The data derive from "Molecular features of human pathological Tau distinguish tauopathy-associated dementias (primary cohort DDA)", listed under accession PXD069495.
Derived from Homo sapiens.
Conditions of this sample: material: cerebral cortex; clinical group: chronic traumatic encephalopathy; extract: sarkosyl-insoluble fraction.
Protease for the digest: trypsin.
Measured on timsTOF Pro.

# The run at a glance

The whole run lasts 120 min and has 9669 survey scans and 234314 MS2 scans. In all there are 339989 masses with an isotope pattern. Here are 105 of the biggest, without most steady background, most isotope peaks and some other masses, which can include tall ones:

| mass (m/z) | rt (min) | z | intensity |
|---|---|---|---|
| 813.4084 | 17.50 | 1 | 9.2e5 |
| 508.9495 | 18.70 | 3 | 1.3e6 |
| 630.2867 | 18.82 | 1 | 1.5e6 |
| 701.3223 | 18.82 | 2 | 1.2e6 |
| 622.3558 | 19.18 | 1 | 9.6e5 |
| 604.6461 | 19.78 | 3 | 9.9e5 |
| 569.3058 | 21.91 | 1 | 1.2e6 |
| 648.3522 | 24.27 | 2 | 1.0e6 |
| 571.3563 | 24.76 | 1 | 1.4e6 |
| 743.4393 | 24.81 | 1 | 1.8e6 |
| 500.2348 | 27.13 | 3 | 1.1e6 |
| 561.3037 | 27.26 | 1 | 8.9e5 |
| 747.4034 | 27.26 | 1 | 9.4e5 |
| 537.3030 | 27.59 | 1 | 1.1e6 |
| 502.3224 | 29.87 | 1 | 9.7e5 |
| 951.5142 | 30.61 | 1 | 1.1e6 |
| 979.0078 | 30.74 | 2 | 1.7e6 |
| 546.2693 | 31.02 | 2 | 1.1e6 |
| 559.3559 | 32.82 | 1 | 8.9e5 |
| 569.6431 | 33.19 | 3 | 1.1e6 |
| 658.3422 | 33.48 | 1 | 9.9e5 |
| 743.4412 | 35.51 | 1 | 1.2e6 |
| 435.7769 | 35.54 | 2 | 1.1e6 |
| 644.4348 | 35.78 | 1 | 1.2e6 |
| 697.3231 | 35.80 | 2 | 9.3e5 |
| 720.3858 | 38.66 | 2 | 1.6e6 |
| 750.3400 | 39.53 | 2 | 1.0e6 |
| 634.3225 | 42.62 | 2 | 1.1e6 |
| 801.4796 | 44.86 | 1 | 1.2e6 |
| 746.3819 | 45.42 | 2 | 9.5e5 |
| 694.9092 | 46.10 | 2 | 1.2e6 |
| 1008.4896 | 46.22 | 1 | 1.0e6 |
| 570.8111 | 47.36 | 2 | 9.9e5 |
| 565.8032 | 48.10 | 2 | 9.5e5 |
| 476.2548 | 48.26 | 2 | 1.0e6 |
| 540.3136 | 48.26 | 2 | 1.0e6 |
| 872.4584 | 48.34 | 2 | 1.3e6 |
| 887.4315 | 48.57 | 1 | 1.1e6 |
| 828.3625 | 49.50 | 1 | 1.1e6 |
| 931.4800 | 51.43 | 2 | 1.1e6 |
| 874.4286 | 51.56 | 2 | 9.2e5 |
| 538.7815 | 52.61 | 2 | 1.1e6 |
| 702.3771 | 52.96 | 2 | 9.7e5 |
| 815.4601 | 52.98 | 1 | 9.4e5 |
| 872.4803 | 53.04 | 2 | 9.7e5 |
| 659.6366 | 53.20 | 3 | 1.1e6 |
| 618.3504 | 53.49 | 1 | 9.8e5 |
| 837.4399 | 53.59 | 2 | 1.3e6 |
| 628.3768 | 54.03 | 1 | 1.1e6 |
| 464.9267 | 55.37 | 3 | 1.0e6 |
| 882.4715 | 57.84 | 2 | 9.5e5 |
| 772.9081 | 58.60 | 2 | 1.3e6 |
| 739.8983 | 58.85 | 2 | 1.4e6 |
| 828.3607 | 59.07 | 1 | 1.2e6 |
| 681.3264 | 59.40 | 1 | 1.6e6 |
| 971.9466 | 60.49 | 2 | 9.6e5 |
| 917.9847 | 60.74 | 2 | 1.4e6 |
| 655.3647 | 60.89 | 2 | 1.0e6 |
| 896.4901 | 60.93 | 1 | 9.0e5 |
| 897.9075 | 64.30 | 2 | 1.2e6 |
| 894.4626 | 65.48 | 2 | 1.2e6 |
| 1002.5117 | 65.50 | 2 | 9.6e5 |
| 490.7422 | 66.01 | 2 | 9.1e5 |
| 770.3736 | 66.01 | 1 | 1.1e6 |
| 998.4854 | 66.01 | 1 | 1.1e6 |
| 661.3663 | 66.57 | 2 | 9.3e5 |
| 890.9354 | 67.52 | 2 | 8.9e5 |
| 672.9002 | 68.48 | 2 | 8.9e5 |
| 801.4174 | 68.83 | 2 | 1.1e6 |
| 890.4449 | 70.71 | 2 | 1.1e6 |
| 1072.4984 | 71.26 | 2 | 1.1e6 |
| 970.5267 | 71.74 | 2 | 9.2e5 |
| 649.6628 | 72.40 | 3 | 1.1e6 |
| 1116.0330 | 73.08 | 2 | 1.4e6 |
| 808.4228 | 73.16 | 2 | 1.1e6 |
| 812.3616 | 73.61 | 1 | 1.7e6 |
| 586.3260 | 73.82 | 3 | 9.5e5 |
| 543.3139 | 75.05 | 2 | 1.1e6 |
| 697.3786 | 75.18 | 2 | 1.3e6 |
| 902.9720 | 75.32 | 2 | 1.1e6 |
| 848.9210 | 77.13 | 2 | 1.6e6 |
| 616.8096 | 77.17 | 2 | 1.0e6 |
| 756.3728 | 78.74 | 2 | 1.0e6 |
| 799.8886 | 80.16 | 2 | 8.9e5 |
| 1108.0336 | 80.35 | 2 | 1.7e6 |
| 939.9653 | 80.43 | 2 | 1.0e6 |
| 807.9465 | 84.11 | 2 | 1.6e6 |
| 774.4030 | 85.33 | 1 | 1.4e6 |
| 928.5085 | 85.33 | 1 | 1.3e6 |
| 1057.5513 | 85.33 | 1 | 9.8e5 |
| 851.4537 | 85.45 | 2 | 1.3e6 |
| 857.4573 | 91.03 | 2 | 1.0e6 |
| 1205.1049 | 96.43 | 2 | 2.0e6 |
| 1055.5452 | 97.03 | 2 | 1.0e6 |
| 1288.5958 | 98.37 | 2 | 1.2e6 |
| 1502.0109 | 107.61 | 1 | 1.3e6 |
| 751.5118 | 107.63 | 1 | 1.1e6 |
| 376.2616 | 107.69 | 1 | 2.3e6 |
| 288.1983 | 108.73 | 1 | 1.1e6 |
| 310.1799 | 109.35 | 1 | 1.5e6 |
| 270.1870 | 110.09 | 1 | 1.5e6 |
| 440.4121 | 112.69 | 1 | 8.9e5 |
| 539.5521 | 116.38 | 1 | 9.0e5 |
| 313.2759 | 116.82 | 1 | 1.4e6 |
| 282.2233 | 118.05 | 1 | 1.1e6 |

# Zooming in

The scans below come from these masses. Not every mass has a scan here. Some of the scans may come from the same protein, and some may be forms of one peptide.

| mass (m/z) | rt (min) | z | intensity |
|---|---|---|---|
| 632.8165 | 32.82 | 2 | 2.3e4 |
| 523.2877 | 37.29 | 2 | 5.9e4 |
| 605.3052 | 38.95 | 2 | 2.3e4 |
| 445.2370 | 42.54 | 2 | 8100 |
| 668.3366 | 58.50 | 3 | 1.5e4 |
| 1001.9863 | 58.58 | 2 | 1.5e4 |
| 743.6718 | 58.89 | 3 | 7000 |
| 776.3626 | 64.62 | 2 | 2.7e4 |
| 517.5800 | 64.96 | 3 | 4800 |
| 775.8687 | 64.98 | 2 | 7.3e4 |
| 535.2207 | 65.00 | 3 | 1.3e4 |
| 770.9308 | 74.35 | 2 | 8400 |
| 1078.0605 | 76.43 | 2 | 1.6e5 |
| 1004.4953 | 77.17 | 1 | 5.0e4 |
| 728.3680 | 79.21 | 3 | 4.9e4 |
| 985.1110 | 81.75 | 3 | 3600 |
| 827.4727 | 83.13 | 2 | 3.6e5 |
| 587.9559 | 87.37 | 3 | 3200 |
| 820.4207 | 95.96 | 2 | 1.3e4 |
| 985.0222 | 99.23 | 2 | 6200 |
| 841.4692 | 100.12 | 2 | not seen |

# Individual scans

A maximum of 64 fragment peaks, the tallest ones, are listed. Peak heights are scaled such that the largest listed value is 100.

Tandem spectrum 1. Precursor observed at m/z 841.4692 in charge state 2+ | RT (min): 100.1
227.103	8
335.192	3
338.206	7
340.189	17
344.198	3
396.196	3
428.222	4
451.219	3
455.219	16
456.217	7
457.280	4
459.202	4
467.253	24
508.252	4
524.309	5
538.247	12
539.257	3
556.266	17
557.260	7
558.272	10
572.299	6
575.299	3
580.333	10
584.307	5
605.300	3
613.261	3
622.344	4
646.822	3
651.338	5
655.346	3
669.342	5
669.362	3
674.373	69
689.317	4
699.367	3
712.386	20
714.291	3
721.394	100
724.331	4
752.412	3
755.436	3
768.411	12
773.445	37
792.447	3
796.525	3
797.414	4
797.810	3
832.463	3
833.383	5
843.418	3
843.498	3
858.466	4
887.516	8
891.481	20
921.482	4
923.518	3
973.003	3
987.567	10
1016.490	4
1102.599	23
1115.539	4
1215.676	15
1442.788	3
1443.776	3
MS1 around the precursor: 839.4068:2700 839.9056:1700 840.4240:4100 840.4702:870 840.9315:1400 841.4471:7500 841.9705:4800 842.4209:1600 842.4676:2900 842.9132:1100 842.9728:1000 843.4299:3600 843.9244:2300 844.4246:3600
Plausible peptides:
#1 [Formyl]-LVPELDTIVPLESTK [high]
Identified fragments: 227.103 internal-PE; 335.192 y3; 338.206 b3; 340.189 internal-PEL; 467.253 b4; 580.333 b5; 669.342 internal-PELDTI; 674.373 y6; 712.386 y13-H2O++; 721.394 y13++; 755.436 y7-H2O; 773.445 y7; 832.463 parent-H2O++; 891.481 b8-H2O; 987.567 y9; 1102.599 y10; 1215.676 y11

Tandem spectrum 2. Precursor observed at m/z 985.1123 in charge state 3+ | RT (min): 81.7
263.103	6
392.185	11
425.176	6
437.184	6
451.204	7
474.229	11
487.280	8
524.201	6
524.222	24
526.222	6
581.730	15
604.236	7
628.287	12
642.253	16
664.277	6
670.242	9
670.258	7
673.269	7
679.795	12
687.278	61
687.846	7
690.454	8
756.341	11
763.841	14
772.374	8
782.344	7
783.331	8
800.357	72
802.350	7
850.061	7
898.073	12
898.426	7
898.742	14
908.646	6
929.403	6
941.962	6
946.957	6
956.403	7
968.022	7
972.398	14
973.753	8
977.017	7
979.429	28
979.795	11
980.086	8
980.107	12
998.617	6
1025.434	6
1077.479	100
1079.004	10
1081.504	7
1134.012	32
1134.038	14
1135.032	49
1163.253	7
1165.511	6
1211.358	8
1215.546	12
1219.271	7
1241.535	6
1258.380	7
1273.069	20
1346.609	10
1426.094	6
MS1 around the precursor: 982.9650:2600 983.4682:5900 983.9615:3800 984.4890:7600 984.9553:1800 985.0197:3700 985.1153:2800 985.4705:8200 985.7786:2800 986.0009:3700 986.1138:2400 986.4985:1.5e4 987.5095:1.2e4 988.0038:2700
Plausible peptides:
#1 DFFNYLPLSSQDPAPVREC[Trioxidation]HDPSDR [very low]
Identified fragments: 263.103 b2; 474.229 y4; 524.222 b4; 581.730 y9++; 670.258 b5-NH3; 679.795 y11++; 687.278 b5; 763.841 y13++; 782.344 b6-H2O; 783.331 b6-NH3; 800.357 b6; 972.398 y17++; 979.429 parent-NH3+++; 1077.479 y19++; 1134.012 y20++; 1215.546 y21++

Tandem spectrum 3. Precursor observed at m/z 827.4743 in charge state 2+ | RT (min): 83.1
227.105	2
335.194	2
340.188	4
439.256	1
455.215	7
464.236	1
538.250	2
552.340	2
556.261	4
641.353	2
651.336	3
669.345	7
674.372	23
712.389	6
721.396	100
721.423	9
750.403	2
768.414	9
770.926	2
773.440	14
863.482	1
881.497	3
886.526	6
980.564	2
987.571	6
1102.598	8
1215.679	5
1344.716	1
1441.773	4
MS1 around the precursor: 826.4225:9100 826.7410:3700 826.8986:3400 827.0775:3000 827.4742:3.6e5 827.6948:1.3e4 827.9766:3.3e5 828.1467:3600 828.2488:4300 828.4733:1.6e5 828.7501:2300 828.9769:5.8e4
Compared with scan 1, this peptide measures about 27.99 Da lighter. Shared peaks include scan 1's y3, y6, y7, y9, y10, y11 and y13++. Moved by the same mass: scan 1's b4 to 439.256, b5 to 552.340.
Plausible peptides:
#1 LVPELDTIVPLESTK [very high]
Identified fragments: 227.105 internal-PE; 335.194 y3; 340.188 internal-PEL; 439.256 b4; 455.215 internal-PELD; 464.236 y4; 552.340 b5; 556.261 internal-PELDT; 669.345 internal-PELDTI; 674.372 y6; 712.389 y13-H2O++; 721.396 y13++; 750.403 b7-H2O; 768.414 b7; 770.926 y14++; 773.440 y7; 863.482 b8-H2O; 881.497 b8; 886.526 y8; 980.564 b9; 987.571 y9; 1102.598 y10; 1215.679 y11; 1344.716 y12; 1441.773 y13

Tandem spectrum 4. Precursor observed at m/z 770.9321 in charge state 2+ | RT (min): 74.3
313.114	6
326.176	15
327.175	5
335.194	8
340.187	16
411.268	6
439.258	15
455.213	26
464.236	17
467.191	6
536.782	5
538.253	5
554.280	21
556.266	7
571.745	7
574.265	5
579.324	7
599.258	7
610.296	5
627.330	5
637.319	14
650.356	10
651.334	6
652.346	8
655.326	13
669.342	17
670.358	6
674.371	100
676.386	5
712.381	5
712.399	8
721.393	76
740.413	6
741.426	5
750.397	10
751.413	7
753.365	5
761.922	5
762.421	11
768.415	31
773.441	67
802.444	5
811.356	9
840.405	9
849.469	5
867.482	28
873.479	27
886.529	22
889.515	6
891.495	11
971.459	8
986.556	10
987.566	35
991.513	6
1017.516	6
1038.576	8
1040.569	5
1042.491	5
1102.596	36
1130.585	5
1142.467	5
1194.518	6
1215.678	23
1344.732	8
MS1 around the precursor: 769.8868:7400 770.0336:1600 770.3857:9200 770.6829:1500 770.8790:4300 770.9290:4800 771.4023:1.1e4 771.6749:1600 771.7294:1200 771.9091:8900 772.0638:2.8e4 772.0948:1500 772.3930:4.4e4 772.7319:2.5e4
Against scan 3, this peptide measures about 113.08 Da lighter. Shared peaks include that scan's y6, y7, y8, y9, y10, y11, y12 and y13++. Moved by the same mass: scan 3's b4 to 326.176 (b3 here), b5 to 439.258 (b4 here), b7 to 655.326 (b6 here), b8 to 768.415 (b7 here), b9 to 867.482 (b8 here).
Plausible peptides:
#1 VPELDTIVPLESTK [very high]
Identified fragments: 326.176 b3; 335.194 y3; 340.187 internal-PEL; 439.258 b4; 455.213 internal-PELD; 464.236 y4; 554.280 b5; 637.319 b6-H2O; 655.326 b6; 669.342 internal-PELDTI; 674.371 y6; 712.381 y13-H2O++; 721.393 y13++; 750.397 b7-H2O; 761.922 parent-H2O++; 762.421 parent-NH3++; 768.415 b7; 773.441 y7; 849.469 b8-H2O; 867.482 b8; 886.529 y8; 987.566 y9; 1102.596 y10; 1215.678 y11; 1344.732 y12

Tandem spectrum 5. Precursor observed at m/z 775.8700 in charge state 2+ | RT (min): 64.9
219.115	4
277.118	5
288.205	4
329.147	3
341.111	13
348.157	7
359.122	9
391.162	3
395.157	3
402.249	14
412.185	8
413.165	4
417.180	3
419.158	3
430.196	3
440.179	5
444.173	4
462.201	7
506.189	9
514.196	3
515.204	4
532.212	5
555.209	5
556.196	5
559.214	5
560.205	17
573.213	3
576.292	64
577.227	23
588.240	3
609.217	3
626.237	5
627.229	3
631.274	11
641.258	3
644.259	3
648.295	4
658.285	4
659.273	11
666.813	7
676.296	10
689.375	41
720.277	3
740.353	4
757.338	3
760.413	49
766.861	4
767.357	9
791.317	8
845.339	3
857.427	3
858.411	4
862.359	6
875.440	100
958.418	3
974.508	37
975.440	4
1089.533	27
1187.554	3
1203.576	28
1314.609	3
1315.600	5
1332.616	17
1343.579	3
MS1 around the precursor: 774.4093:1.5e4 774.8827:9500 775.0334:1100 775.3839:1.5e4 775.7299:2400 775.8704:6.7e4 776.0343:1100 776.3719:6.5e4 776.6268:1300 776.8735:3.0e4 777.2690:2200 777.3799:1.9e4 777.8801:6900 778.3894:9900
Plausible peptides:
#1 AFENDVDALC[Propionamide]NLR [very high]
Identified fragments: 219.115 b2; 277.118 internal-FE; 288.205 y2; 329.147 internal-NDV; 341.111 internal-END-H2O; 348.157 b3; 359.122 internal-END; 391.162 internal-FEN; 402.249 y3; 444.173 internal-NDVD; 462.201 b4; 506.189 internal-FEND; 559.214 b5-H2O; 560.205 b5-NH3; 576.292 y4; 577.227 b5; 648.295 a6; 658.285 b6-H2O; 659.273 b6-NH3; 666.813 y11++; 676.296 b6; 689.375 y5; 740.353 y12++; 760.413 y6; 766.861 parent-H2O++; 767.357 parent-NH3++; 791.317 b7; 845.339 b8-NH3; 857.427 y7-H2O; 858.411 y7-NH3; 862.359 b8; 875.440 y7; 958.418 b9-NH3; 974.508 y8; 975.440 b9; 1089.533 y9; 1203.576 y10; 1314.609 y11-H2O; 1315.600 y11-NH3; 1332.616 y11

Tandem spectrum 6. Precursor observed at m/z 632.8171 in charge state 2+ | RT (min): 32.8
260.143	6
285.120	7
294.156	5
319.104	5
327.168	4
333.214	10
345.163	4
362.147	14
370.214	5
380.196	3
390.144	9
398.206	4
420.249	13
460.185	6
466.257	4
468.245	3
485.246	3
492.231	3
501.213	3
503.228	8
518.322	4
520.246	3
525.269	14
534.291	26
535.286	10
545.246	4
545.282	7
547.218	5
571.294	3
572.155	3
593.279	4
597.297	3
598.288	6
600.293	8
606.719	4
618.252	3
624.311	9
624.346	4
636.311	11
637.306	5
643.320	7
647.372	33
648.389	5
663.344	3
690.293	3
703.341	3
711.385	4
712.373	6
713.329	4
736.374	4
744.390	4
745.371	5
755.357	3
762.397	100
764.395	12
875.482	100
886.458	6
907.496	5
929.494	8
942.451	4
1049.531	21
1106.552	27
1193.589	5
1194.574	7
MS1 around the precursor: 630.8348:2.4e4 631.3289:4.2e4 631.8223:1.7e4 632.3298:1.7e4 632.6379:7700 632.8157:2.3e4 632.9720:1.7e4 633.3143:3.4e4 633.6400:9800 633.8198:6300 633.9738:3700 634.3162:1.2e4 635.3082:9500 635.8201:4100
Plausible peptides:
#1 ASGC[Propionamide]LDINSSVK [very high]
Identified fragments: 333.214 y3; 362.147 a4; 390.144 b4; 420.249 y4; 460.185 internal-GC[Propionamide]LD; 503.228 b5; 525.269 y9++; 534.291 y5; 597.297 y11++; 618.252 b6; 647.372 y6; 713.329 b7-H2O; 744.390 y7-H2O; 745.371 y7-NH3; 762.397 y7; 875.482 y8; 1049.531 y9; 1106.552 y10; 1193.589 y11

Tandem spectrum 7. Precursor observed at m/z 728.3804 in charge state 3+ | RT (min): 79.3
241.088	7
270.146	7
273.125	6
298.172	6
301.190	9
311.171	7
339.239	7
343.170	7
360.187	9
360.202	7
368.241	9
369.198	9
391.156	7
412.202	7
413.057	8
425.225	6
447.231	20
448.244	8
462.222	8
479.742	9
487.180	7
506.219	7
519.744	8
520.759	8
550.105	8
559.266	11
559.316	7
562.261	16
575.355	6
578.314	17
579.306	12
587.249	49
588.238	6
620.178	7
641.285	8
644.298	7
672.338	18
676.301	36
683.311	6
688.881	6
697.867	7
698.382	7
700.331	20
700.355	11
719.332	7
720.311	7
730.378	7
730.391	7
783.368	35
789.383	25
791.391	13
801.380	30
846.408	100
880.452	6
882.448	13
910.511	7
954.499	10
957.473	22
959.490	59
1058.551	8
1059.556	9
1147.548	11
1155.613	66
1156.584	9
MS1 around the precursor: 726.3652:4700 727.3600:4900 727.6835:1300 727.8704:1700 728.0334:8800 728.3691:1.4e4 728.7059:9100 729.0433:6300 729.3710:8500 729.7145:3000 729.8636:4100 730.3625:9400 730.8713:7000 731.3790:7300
Plausible peptides:
#1 [Formyl]-IMDQAITVGAPVIGLNDSGGAR [moderate]
Identified fragments: 273.125 b2; 343.170 y4-NH3; 360.202 y4; 447.231 y5; 562.261 y6; 578.314 y12++; 587.249 b5; 672.338 a6; 676.301 y7; 683.311 b6-NH3; 700.331 b6; 783.368 b7-H2O; 789.383 y8; 801.380 b7; 846.408 y9; 882.448 b8-H2O; 957.473 b9; 959.490 y10; 1058.551 y11; 1059.556 y11 isotope; 1155.613 y12

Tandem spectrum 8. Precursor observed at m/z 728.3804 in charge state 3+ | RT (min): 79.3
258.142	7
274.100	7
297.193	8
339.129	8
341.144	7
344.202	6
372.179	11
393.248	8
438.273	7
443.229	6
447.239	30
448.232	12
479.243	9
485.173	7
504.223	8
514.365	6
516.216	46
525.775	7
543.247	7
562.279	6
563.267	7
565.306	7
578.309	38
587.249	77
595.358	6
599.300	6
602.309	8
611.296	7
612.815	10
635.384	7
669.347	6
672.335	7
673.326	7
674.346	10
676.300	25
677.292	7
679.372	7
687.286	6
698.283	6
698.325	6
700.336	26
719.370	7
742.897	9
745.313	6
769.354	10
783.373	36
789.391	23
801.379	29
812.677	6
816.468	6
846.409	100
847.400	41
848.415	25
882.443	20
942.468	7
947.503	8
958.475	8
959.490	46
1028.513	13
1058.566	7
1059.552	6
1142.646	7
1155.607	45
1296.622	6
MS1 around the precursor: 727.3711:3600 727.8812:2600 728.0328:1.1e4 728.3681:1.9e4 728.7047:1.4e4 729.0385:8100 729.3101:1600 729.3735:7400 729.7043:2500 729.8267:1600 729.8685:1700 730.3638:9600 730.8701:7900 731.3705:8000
Plausible peptides:
#1 [Formyl]-IMDQAITVGAPVIGLNDSGGAR [high]
Identified fragments: 447.239 y5; 516.216 b4; 578.309 y12++; 587.249 b5; 676.300 y7; 700.336 b6; 783.373 b7-H2O; 789.391 y8; 801.379 b7; 846.409 y9; 882.443 b8-H2O; 942.468 y10-NH3; 947.503 y20-NH3++; 959.490 y10; 1028.513 b10; 1058.566 y11; 1155.607 y12

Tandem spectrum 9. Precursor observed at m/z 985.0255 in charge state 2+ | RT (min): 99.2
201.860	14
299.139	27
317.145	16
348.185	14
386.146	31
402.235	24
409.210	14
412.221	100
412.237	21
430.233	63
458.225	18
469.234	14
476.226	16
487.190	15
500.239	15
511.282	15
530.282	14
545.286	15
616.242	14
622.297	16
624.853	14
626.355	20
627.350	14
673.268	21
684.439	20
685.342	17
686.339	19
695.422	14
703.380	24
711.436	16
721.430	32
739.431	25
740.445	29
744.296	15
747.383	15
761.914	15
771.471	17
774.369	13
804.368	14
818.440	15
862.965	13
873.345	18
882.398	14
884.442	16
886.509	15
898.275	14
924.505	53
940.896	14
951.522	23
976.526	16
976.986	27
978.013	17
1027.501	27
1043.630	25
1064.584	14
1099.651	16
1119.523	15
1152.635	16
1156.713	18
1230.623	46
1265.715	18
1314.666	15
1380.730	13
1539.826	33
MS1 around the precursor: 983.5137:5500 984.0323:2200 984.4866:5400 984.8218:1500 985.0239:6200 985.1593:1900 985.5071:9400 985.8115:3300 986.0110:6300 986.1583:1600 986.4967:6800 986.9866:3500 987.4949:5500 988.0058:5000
Plausible peptides:
#1 SGATIPLVGQDIIDLQTEV [high]
Identified fragments: 299.139 b4-H2O; 317.145 b4; 402.235 a5; 412.221 b5-H2O; 430.233 b5; 458.225 y4-H2O; 476.226 y4; 686.339 y6-H2O; 711.436 a8; 721.430 b8-H2O; 739.431 b8; 924.505 b10; 976.526 parent-NH3++; 1152.635 b12; 1230.623 y11; 1265.715 b13; 1380.730 b14; 1539.826 y14

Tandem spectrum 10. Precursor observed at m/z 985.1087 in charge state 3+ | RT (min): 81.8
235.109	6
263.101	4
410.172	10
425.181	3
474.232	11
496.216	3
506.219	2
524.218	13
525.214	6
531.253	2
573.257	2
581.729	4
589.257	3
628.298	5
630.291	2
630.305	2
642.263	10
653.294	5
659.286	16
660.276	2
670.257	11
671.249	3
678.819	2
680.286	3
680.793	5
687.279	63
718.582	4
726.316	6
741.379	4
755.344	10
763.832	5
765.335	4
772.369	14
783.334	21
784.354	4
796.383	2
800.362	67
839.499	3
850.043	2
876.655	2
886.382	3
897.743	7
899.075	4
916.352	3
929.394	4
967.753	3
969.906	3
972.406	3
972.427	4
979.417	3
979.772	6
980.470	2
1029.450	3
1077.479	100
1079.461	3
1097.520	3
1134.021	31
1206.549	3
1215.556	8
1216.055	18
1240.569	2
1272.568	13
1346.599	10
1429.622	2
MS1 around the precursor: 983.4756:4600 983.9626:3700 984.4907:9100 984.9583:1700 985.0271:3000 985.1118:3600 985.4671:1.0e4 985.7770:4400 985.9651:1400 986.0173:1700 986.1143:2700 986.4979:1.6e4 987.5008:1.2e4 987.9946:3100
Plausible peptides:
#1 DFFNYLPLSSQDPAPVREC[Trioxidation]HDPSDR [high]
Identified fragments: 235.109 a2; 263.101 b2; 410.172 b3; 425.181 internal-FNY; 474.232 y4; 496.216 a4; 524.218 b4; 581.729 y9++; 589.257 y5; 628.298 internal-PLSSQD; 659.286 a5; 670.257 b5-NH3; 687.279 b5; 726.316 y6; 763.832 y13++; 772.369 a6; 783.334 b6-NH3; 800.362 b6; 897.743 y23+++; 972.406 y17++; 979.417 parent-NH3+++; 1077.479 y19++; 1097.520 b9; 1134.021 y20++; 1206.549 y21-H2O++; 1215.556 y21++; 1216.055 y21++ isotope; 1240.569 b21++; 1272.568 y22++; 1429.622 y12

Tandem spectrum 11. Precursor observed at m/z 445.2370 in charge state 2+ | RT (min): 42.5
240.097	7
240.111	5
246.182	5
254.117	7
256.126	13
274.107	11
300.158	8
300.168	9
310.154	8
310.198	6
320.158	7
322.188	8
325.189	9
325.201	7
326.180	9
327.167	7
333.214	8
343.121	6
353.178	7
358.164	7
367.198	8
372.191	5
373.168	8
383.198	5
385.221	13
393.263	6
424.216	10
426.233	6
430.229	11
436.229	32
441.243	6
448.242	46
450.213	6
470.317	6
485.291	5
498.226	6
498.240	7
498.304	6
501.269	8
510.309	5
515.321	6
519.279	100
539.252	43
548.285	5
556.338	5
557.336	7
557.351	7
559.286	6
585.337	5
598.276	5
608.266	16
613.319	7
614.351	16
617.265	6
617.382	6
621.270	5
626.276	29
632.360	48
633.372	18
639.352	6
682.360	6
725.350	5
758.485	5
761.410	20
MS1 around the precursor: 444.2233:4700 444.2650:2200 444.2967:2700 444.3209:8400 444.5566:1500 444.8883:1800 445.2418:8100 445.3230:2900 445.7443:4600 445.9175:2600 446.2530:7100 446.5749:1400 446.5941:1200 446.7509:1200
Plausible peptides:
#1 QEIADSVK [very high]
Identified fragments: 240.097 b2-H2O; 246.182 y2; 300.158 internal-IAD; 333.214 y3; 430.229 y4-H2O; 436.229 parent-H2O++; 448.242 y4; 501.269 y5-H2O; 519.279 y5; 539.252 b5-H2O; 614.351 y6-H2O; 626.276 b6-H2O; 632.360 y6; 725.350 b7-H2O; 761.410 y7

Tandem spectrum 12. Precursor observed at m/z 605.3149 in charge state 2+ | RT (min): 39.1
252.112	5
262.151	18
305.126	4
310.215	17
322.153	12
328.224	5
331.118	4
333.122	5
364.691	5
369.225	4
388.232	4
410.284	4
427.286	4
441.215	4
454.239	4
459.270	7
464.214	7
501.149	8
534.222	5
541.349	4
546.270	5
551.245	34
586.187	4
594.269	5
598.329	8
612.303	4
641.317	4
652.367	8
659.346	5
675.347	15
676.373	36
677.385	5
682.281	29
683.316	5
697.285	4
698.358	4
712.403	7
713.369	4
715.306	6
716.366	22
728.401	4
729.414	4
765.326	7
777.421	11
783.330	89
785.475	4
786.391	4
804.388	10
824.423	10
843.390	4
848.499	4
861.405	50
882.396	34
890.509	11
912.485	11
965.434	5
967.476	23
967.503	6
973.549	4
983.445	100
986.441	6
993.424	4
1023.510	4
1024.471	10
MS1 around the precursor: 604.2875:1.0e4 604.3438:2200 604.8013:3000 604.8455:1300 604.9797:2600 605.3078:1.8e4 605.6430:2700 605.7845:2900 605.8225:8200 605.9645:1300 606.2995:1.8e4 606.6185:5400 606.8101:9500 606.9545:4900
Plausible peptides:
#1 LITVTMSSDSR [very high]
Identified fragments: 262.151 y2; 310.215 b3-H2O; 328.224 b3; 427.286 b4; 464.214 y4; 534.222 y5-NH3; 551.245 y5; 682.281 y6; 728.401 b7-H2O; 765.326 y7-H2O; 783.330 y7; 882.396 y8; 965.434 y9-H2O; 983.445 y9

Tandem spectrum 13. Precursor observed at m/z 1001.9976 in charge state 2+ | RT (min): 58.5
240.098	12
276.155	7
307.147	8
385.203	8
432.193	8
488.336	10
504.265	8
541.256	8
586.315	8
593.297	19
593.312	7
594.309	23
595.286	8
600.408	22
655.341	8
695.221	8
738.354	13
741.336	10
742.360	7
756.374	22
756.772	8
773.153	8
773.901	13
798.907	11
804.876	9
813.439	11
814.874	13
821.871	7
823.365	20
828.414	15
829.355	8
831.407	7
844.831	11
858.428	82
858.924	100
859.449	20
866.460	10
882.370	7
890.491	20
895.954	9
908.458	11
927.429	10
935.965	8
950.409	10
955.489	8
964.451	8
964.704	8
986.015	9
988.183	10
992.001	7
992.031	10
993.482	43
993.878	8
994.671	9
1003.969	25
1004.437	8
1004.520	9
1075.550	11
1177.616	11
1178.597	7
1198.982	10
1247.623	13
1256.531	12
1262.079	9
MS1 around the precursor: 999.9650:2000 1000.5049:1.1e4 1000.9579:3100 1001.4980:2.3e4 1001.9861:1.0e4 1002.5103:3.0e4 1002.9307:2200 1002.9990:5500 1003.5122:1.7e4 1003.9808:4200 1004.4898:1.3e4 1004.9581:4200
Plausible peptides:
#1 STVPHAYATADC[Propionamide]DLGAVLK [high]
Identified fragments: 385.203 b4; 504.265 b5-H2O; 593.297 b6; 600.408 y6; 738.354 b7-H2O; 756.374 b7; 858.428 y16++; 858.924 y16++ isotope; 993.482 parent-NH3++; 1004.520 y9; 1075.550 y10; 1247.623 y12

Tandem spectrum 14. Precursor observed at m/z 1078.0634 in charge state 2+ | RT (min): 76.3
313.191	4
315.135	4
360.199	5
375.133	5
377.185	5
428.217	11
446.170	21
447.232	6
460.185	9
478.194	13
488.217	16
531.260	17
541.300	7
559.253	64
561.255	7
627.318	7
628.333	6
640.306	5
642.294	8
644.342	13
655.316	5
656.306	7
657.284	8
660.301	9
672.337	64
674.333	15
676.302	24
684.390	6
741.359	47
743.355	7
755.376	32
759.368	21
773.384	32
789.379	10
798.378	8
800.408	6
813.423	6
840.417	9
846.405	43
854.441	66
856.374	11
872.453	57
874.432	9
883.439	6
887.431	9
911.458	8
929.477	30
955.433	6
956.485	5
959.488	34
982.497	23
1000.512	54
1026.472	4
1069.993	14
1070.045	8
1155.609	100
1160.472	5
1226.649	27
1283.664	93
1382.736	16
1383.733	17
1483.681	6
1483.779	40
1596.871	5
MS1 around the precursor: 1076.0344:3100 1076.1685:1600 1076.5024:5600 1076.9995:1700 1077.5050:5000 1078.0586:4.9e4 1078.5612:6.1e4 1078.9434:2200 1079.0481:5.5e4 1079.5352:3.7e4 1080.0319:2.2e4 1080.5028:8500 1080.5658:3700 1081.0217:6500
Compared with scan 8, the neutral mass is about 28.01 Da lighter. Recurring here: scan 8's y5, y7, y8, y9, y10 and y12. Shifted by that mass: that scan's b4 to 488.217, b5 to 559.253, b6 to 672.337, b7 to 773.384, b10 to 1000.512.
Plausible peptides:
#1 IMDQAITVGAPVIGLNDSGGAR [very high]
Identified fragments: 360.199 y4; 375.133 internal-MDQ; 446.170 internal-MDQA; 447.232 y5; 488.217 b4; 531.260 a5; 559.253 b5; 644.342 a6; 655.316 b6-NH3; 672.337 b6; 676.302 y7; 755.376 b7-H2O; 773.384 b7; 789.379 y8; 846.405 y9; 854.441 b8-H2O; 872.453 b8; 911.458 b9-H2O; 929.477 b9; 959.488 y10; 982.497 b10-H2O; 1000.512 b10; 1155.609 y12; 1226.649 y13; 1283.664 y14; 1382.736 y15; 1383.733 y15 isotope; 1483.779 y16; 1596.871 y17
Probably mixed in: QDSFPVSLEQAVTDSAM[Oxidation]TSK (2+, m/z 1079.00): 478.194 b4; 856.374 y8; 874.432 b8; 955.433 y9; 1026.472 y10

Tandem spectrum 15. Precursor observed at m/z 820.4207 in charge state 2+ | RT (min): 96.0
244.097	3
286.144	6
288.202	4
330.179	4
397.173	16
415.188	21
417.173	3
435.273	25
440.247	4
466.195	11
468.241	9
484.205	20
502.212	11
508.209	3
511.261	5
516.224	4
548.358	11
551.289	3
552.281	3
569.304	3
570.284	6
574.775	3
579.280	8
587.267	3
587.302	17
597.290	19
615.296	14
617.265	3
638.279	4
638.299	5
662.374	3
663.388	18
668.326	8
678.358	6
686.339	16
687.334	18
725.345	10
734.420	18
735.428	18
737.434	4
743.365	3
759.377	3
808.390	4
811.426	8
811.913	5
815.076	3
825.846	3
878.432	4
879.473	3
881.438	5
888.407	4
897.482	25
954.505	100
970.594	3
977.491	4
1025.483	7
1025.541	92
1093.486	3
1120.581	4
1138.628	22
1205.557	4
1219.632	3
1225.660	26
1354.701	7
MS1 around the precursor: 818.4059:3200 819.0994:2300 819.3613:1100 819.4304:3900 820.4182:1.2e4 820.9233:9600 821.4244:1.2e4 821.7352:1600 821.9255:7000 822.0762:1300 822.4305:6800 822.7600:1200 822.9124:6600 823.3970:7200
Plausible peptides:
#1 EGVESLAGYADIFLR [very high]
Identified fragments: 286.144 b3; 288.202 y2; 397.173 b4-H2O; 415.188 b4; 435.273 y3; 440.247 y7-H2O++; 484.205 b5-H2O; 502.212 b5; 548.358 y4; 587.302 a6; 597.290 b6-H2O; 615.296 b6; 663.388 y5; 668.326 b7-H2O; 686.339 b7; 725.345 b8-H2O; 734.420 y6; 743.365 b8; 811.426 parent-H2O++; 811.913 parent-NH3++; 879.473 y7-H2O; 888.407 b9-H2O; 897.482 y7; 954.505 y8; 1025.541 y9; 1138.628 y10; 1205.557 b12; 1225.660 y11; 1354.701 y12

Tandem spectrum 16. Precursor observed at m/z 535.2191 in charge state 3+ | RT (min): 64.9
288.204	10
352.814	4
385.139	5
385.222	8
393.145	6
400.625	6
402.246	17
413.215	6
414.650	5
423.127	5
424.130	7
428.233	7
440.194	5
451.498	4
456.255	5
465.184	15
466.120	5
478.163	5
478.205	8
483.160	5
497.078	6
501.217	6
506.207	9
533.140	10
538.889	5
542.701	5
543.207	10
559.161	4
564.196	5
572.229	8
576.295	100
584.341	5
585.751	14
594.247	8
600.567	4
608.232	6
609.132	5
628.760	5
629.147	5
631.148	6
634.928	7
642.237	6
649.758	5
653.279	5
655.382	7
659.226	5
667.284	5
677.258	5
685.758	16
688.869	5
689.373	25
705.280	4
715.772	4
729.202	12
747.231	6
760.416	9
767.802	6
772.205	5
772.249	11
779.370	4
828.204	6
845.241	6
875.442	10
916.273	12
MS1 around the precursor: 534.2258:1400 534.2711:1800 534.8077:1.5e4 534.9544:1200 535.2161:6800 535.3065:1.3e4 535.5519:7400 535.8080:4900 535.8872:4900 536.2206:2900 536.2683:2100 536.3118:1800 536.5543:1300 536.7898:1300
Compared with scan 5, the neutral mass is about 52.91 Da heavier. Shared peaks include that scan's y2, y3, y4, y5, y6 and y7. Shifted by that mass: scan 5's b6 to 729.202.
Plausible peptides:
#1 AFENDVDALC[Propionamide]NLR + an iron(III) ion in place of three protons (+52.911 Da) (site open) [high]
Identified fragments: 288.204 y2; 385.222 y3-NH3; 402.246 y3; 576.295 y4; 628.760 y10++; 689.373 y5; 729.202 b6; 760.416 y6; 875.442 y7

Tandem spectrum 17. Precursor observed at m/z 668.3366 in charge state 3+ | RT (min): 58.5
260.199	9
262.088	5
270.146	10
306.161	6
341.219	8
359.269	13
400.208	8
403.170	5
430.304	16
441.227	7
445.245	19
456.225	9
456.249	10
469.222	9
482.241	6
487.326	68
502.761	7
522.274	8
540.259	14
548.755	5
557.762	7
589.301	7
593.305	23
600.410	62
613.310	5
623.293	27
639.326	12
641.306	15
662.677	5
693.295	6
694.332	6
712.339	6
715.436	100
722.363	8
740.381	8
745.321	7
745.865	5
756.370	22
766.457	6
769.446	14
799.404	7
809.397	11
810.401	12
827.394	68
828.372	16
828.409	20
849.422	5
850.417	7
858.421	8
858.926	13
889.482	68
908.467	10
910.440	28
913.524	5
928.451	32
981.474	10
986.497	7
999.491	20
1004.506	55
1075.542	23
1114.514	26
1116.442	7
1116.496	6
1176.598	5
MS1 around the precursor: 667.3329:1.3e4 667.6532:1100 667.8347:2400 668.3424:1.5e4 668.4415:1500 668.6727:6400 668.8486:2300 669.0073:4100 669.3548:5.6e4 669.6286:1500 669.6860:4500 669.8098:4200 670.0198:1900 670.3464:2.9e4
The same neutral mass as scan 13, at another charge and at about the same time. The peaks in common include scan 13's b6, b7, y6, y9, y10 and y16++.
Plausible peptides:
#1 STVPHAYATADC[Propionamide]DLGAVLK [very high]
Identified fragments: 260.199 y2; 270.146 b3-H2O; 341.219 internal-LGAV; 359.269 y3; 430.304 y4; 445.245 y8++; 469.222 internal-PHAY; 487.326 y5; 502.761 y9++; 522.274 b5; 540.259 internal-PHAYA; 548.755 b11-H2O++; 557.762 b11++; 593.305 b6; 600.410 y6; 639.326 y18+++; 641.306 internal-PHAYAT; 693.295 b13-H2O++; 715.436 y7; 756.370 b7; 809.397 b8-H2O; 827.394 b8; 849.422 y16-H2O++; 858.421 y16++; 858.926 y16++ isotope; 889.482 y8; 910.440 b9-H2O; 928.451 b9; 981.474 b10-H2O; 986.497 y9-H2O; 999.491 b10; 1004.506 y9; 1075.542 y10; 1114.514 b11; 1176.598 y11

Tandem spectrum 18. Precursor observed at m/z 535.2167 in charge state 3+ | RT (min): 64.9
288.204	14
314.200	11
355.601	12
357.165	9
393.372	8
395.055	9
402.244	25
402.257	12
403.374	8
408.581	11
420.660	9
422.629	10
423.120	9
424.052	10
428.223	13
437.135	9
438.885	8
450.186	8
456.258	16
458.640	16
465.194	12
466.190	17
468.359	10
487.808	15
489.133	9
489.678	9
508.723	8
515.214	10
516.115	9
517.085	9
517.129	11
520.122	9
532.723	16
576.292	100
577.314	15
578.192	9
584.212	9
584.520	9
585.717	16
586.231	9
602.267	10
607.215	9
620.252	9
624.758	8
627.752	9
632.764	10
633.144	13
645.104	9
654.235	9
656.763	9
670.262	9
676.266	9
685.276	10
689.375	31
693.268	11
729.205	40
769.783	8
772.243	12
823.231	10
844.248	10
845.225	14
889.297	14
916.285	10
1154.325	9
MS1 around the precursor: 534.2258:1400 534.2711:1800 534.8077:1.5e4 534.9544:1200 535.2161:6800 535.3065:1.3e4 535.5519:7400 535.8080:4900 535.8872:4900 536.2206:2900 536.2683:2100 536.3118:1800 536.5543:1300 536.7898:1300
The same precursor as scan 16 and at about the same time. A modification may sit on another residue here, which would move the fragments between the two sites. The peaks in common include that scan's b6, y2, y3, y4 and y5.
Plausible peptides:
#1 AFENDVDALC[Propionamide]NLR with an iron(III) ion in place of three protons (+52.911 Da) (unlocalised) [high]
Identified fragments: 288.204 y2; 402.244 y3; 576.292 y4; 689.375 y5; 693.268 y11++; 729.205 b6; 844.248 b7

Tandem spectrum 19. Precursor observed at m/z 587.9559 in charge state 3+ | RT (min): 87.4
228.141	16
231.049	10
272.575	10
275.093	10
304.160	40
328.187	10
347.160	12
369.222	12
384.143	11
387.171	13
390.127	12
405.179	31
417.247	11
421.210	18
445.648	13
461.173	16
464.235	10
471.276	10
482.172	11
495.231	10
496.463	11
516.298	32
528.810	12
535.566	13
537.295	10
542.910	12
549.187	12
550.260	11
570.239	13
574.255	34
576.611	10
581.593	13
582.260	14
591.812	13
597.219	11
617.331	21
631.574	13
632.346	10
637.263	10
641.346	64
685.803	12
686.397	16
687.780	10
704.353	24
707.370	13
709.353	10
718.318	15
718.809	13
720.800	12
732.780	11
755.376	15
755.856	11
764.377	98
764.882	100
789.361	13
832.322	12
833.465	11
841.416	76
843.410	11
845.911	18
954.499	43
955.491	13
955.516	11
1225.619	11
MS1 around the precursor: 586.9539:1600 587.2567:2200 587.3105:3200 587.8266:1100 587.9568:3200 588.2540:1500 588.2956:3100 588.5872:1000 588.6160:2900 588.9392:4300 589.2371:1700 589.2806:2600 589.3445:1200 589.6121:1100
Plausible peptides:
#1 AYN[Deamidated]MVDIIHSVVDER [high]
Identified fragments: 304.160 y2; 328.187 internal-VDI; 421.210 y7++; 461.173 internal-N[Deamidated]MVD; 591.812 y10++; 617.331 y5; 632.346 y11-H2O++; 641.346 y11++; 704.353 y6; 755.376 y13-H2O++; 755.856 y13-NH3++; 764.377 y13++; 764.882 y13++ isotope; 841.416 y7; 845.911 y14++; 954.499 y8

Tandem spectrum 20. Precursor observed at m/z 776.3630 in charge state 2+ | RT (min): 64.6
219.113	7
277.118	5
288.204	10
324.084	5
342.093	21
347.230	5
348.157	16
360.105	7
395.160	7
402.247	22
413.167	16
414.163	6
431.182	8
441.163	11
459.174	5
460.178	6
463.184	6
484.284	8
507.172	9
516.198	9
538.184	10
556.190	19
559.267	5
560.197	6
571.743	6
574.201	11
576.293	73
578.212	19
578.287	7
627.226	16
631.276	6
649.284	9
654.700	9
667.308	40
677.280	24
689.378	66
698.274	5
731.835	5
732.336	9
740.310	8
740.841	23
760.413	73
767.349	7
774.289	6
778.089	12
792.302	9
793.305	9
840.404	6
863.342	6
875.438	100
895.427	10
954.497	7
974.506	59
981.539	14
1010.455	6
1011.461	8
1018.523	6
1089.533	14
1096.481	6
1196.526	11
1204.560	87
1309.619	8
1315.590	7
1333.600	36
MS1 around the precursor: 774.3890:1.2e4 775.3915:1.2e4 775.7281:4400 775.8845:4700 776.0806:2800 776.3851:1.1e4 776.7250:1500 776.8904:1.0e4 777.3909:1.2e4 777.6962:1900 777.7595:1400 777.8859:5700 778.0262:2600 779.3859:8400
Against scan 5, the neutral mass is about 0.99 Da heavier. Shared peaks include scan 5's y2, y3, y4, y5, y6, y7, y8 and y9. Moved by the same mass: scan 5's b4 to 463.184, b5 to 578.212, b6 to 677.280, b7 to 792.302, b8 to 863.342.
Plausible peptides:
#1 AFEN[Deamidated]DVDALC[Propionamide]NLR [very high]
Identified fragments: 219.113 b2; 277.118 internal-FE; 288.204 y2; 342.093 internal-EN[Deamidated]D-H2O; 348.157 b3; 360.105 internal-EN[Deamidated]D; 402.247 y3; 459.174 internal-EN[Deamidated]DV; 463.184 b4; 507.172 internal-FEN[Deamidated]D; 559.267 y4-NH3; 560.197 b5-H2O; 576.293 y4; 578.212 b5; 649.284 a6; 667.308 y11++; 677.280 b6; 689.378 y5; 731.835 y12-H2O++; 732.336 y12-NH3++; 740.841 y12++; 760.413 y6; 767.349 parent-H2O++; 774.289 b7-H2O; 792.302 b7; 793.305 b7 isotope; 863.342 b8; 875.438 y7; 974.506 y8; 1089.533 y9; 1204.560 y10; 1315.590 y11-H2O; 1333.600 y11

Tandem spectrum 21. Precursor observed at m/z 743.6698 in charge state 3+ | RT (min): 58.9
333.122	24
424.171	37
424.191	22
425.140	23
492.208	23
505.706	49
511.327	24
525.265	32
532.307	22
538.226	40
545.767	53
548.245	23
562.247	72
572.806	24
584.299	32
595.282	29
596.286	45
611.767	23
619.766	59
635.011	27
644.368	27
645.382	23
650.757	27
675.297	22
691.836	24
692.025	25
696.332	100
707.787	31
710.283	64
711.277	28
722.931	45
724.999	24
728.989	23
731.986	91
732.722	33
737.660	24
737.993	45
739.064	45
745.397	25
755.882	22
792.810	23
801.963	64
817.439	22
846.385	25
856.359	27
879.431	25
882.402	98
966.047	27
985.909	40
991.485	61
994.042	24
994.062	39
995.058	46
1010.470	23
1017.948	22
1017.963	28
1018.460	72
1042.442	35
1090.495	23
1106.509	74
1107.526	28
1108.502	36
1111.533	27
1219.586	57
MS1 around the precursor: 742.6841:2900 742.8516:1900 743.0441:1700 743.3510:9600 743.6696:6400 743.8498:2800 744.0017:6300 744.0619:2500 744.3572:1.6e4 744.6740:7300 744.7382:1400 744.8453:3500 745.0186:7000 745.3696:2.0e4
Plausible peptides:
#1 GHDDLGDHYLDC[Propionamide]GDLSNALK [very high]
Identified fragments: 424.171 b8++; 425.140 b4; 505.706 b9++; 532.307 y5; 538.226 b5; 562.247 b10++; 619.766 b11++; 645.382 y6; 691.836 y12++; 710.283 b7; 737.660 parent-H2O+++; 737.993 parent-NH3+++; 792.810 b14++; 817.439 y8; 846.385 y15++; 991.485 y9; 1017.963 y18++; 1106.509 y10; 1219.586 y11

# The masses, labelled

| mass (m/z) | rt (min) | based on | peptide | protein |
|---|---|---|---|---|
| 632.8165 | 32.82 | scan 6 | ASGC[Propionamide]LDINSSVK | PCCB |
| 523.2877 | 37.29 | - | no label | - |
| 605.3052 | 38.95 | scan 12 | LITVTMSSDSR | PDHX |
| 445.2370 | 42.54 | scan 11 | QEIADSVK | PDHX |
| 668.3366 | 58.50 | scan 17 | STVPHAYATADC[Propionamide]DLGAVLK | PDHX |
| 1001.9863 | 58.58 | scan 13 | STVPHAYATADC[Propionamide]DLGAVLK | PDHX |
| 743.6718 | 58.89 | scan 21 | GHDDLGDHYLDC[Propionamide]GDLSNALK | GPS1 |
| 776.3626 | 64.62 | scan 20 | AFEN[Deamidated]DVDALC[Propionamide]NLR | PCCB |
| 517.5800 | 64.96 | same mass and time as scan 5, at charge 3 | AFENDVDALC[Propionamide]NLR | PCCB |
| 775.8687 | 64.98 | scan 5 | AFENDVDALC[Propionamide]NLR | PCCB |
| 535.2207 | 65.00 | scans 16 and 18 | AFENDVDALC[Propionamide]NLR with an iron(III) ion in place of three protons (+52.911 Da) (unlocalised) | PCCB |
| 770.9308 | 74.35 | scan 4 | VPELDTIVPLESTK | PCCB |
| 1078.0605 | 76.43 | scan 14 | IMDQAITVGAPVIGLNDSGGAR | PCCB |
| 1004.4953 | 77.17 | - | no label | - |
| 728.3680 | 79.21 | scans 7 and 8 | [Formyl]-IMDQAITVGAPVIGLNDSGGAR | PCCB |
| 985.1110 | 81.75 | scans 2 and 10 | DFFNYLPLSSQDPAPVREC[Trioxidation]HDPSDR | PCCB |
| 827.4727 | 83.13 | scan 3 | LVPELDTIVPLESTK | PCCB |
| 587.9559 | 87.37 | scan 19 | AYN[Deamidated]MVDIIHSVVDER | PCCB |
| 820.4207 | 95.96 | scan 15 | EGVESLAGYADIFLR | PCCB |
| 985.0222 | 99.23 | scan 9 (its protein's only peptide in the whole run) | SGATIPLVGQDIIDLQTEV | ADGRB1 (rests on one peptide) |
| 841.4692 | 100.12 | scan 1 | [Formyl]-LVPELDTIVPLESTK | PCCB |

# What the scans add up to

- Scans 1, 3, 4, 5, 6, 8, 10, 14, 15, 16, 18, 19 and 20: 8 peptides of Propionyl-CoA carboxylase beta chain, mitochondrial (PCCB, P05166). These scans cover residues 144-165, 168-182, 260-327 and 362-373 of its 539 residues. Scans 2 and 7 may belong here too.
- Scans 11, 12, 13 and 17: 3 peptides of Pyruvate dehydrogenase protein X component, mitochondrial (PDHX, O00330). These scans cover residues 296-314, 387-394 and 466-476 of its 501 residues.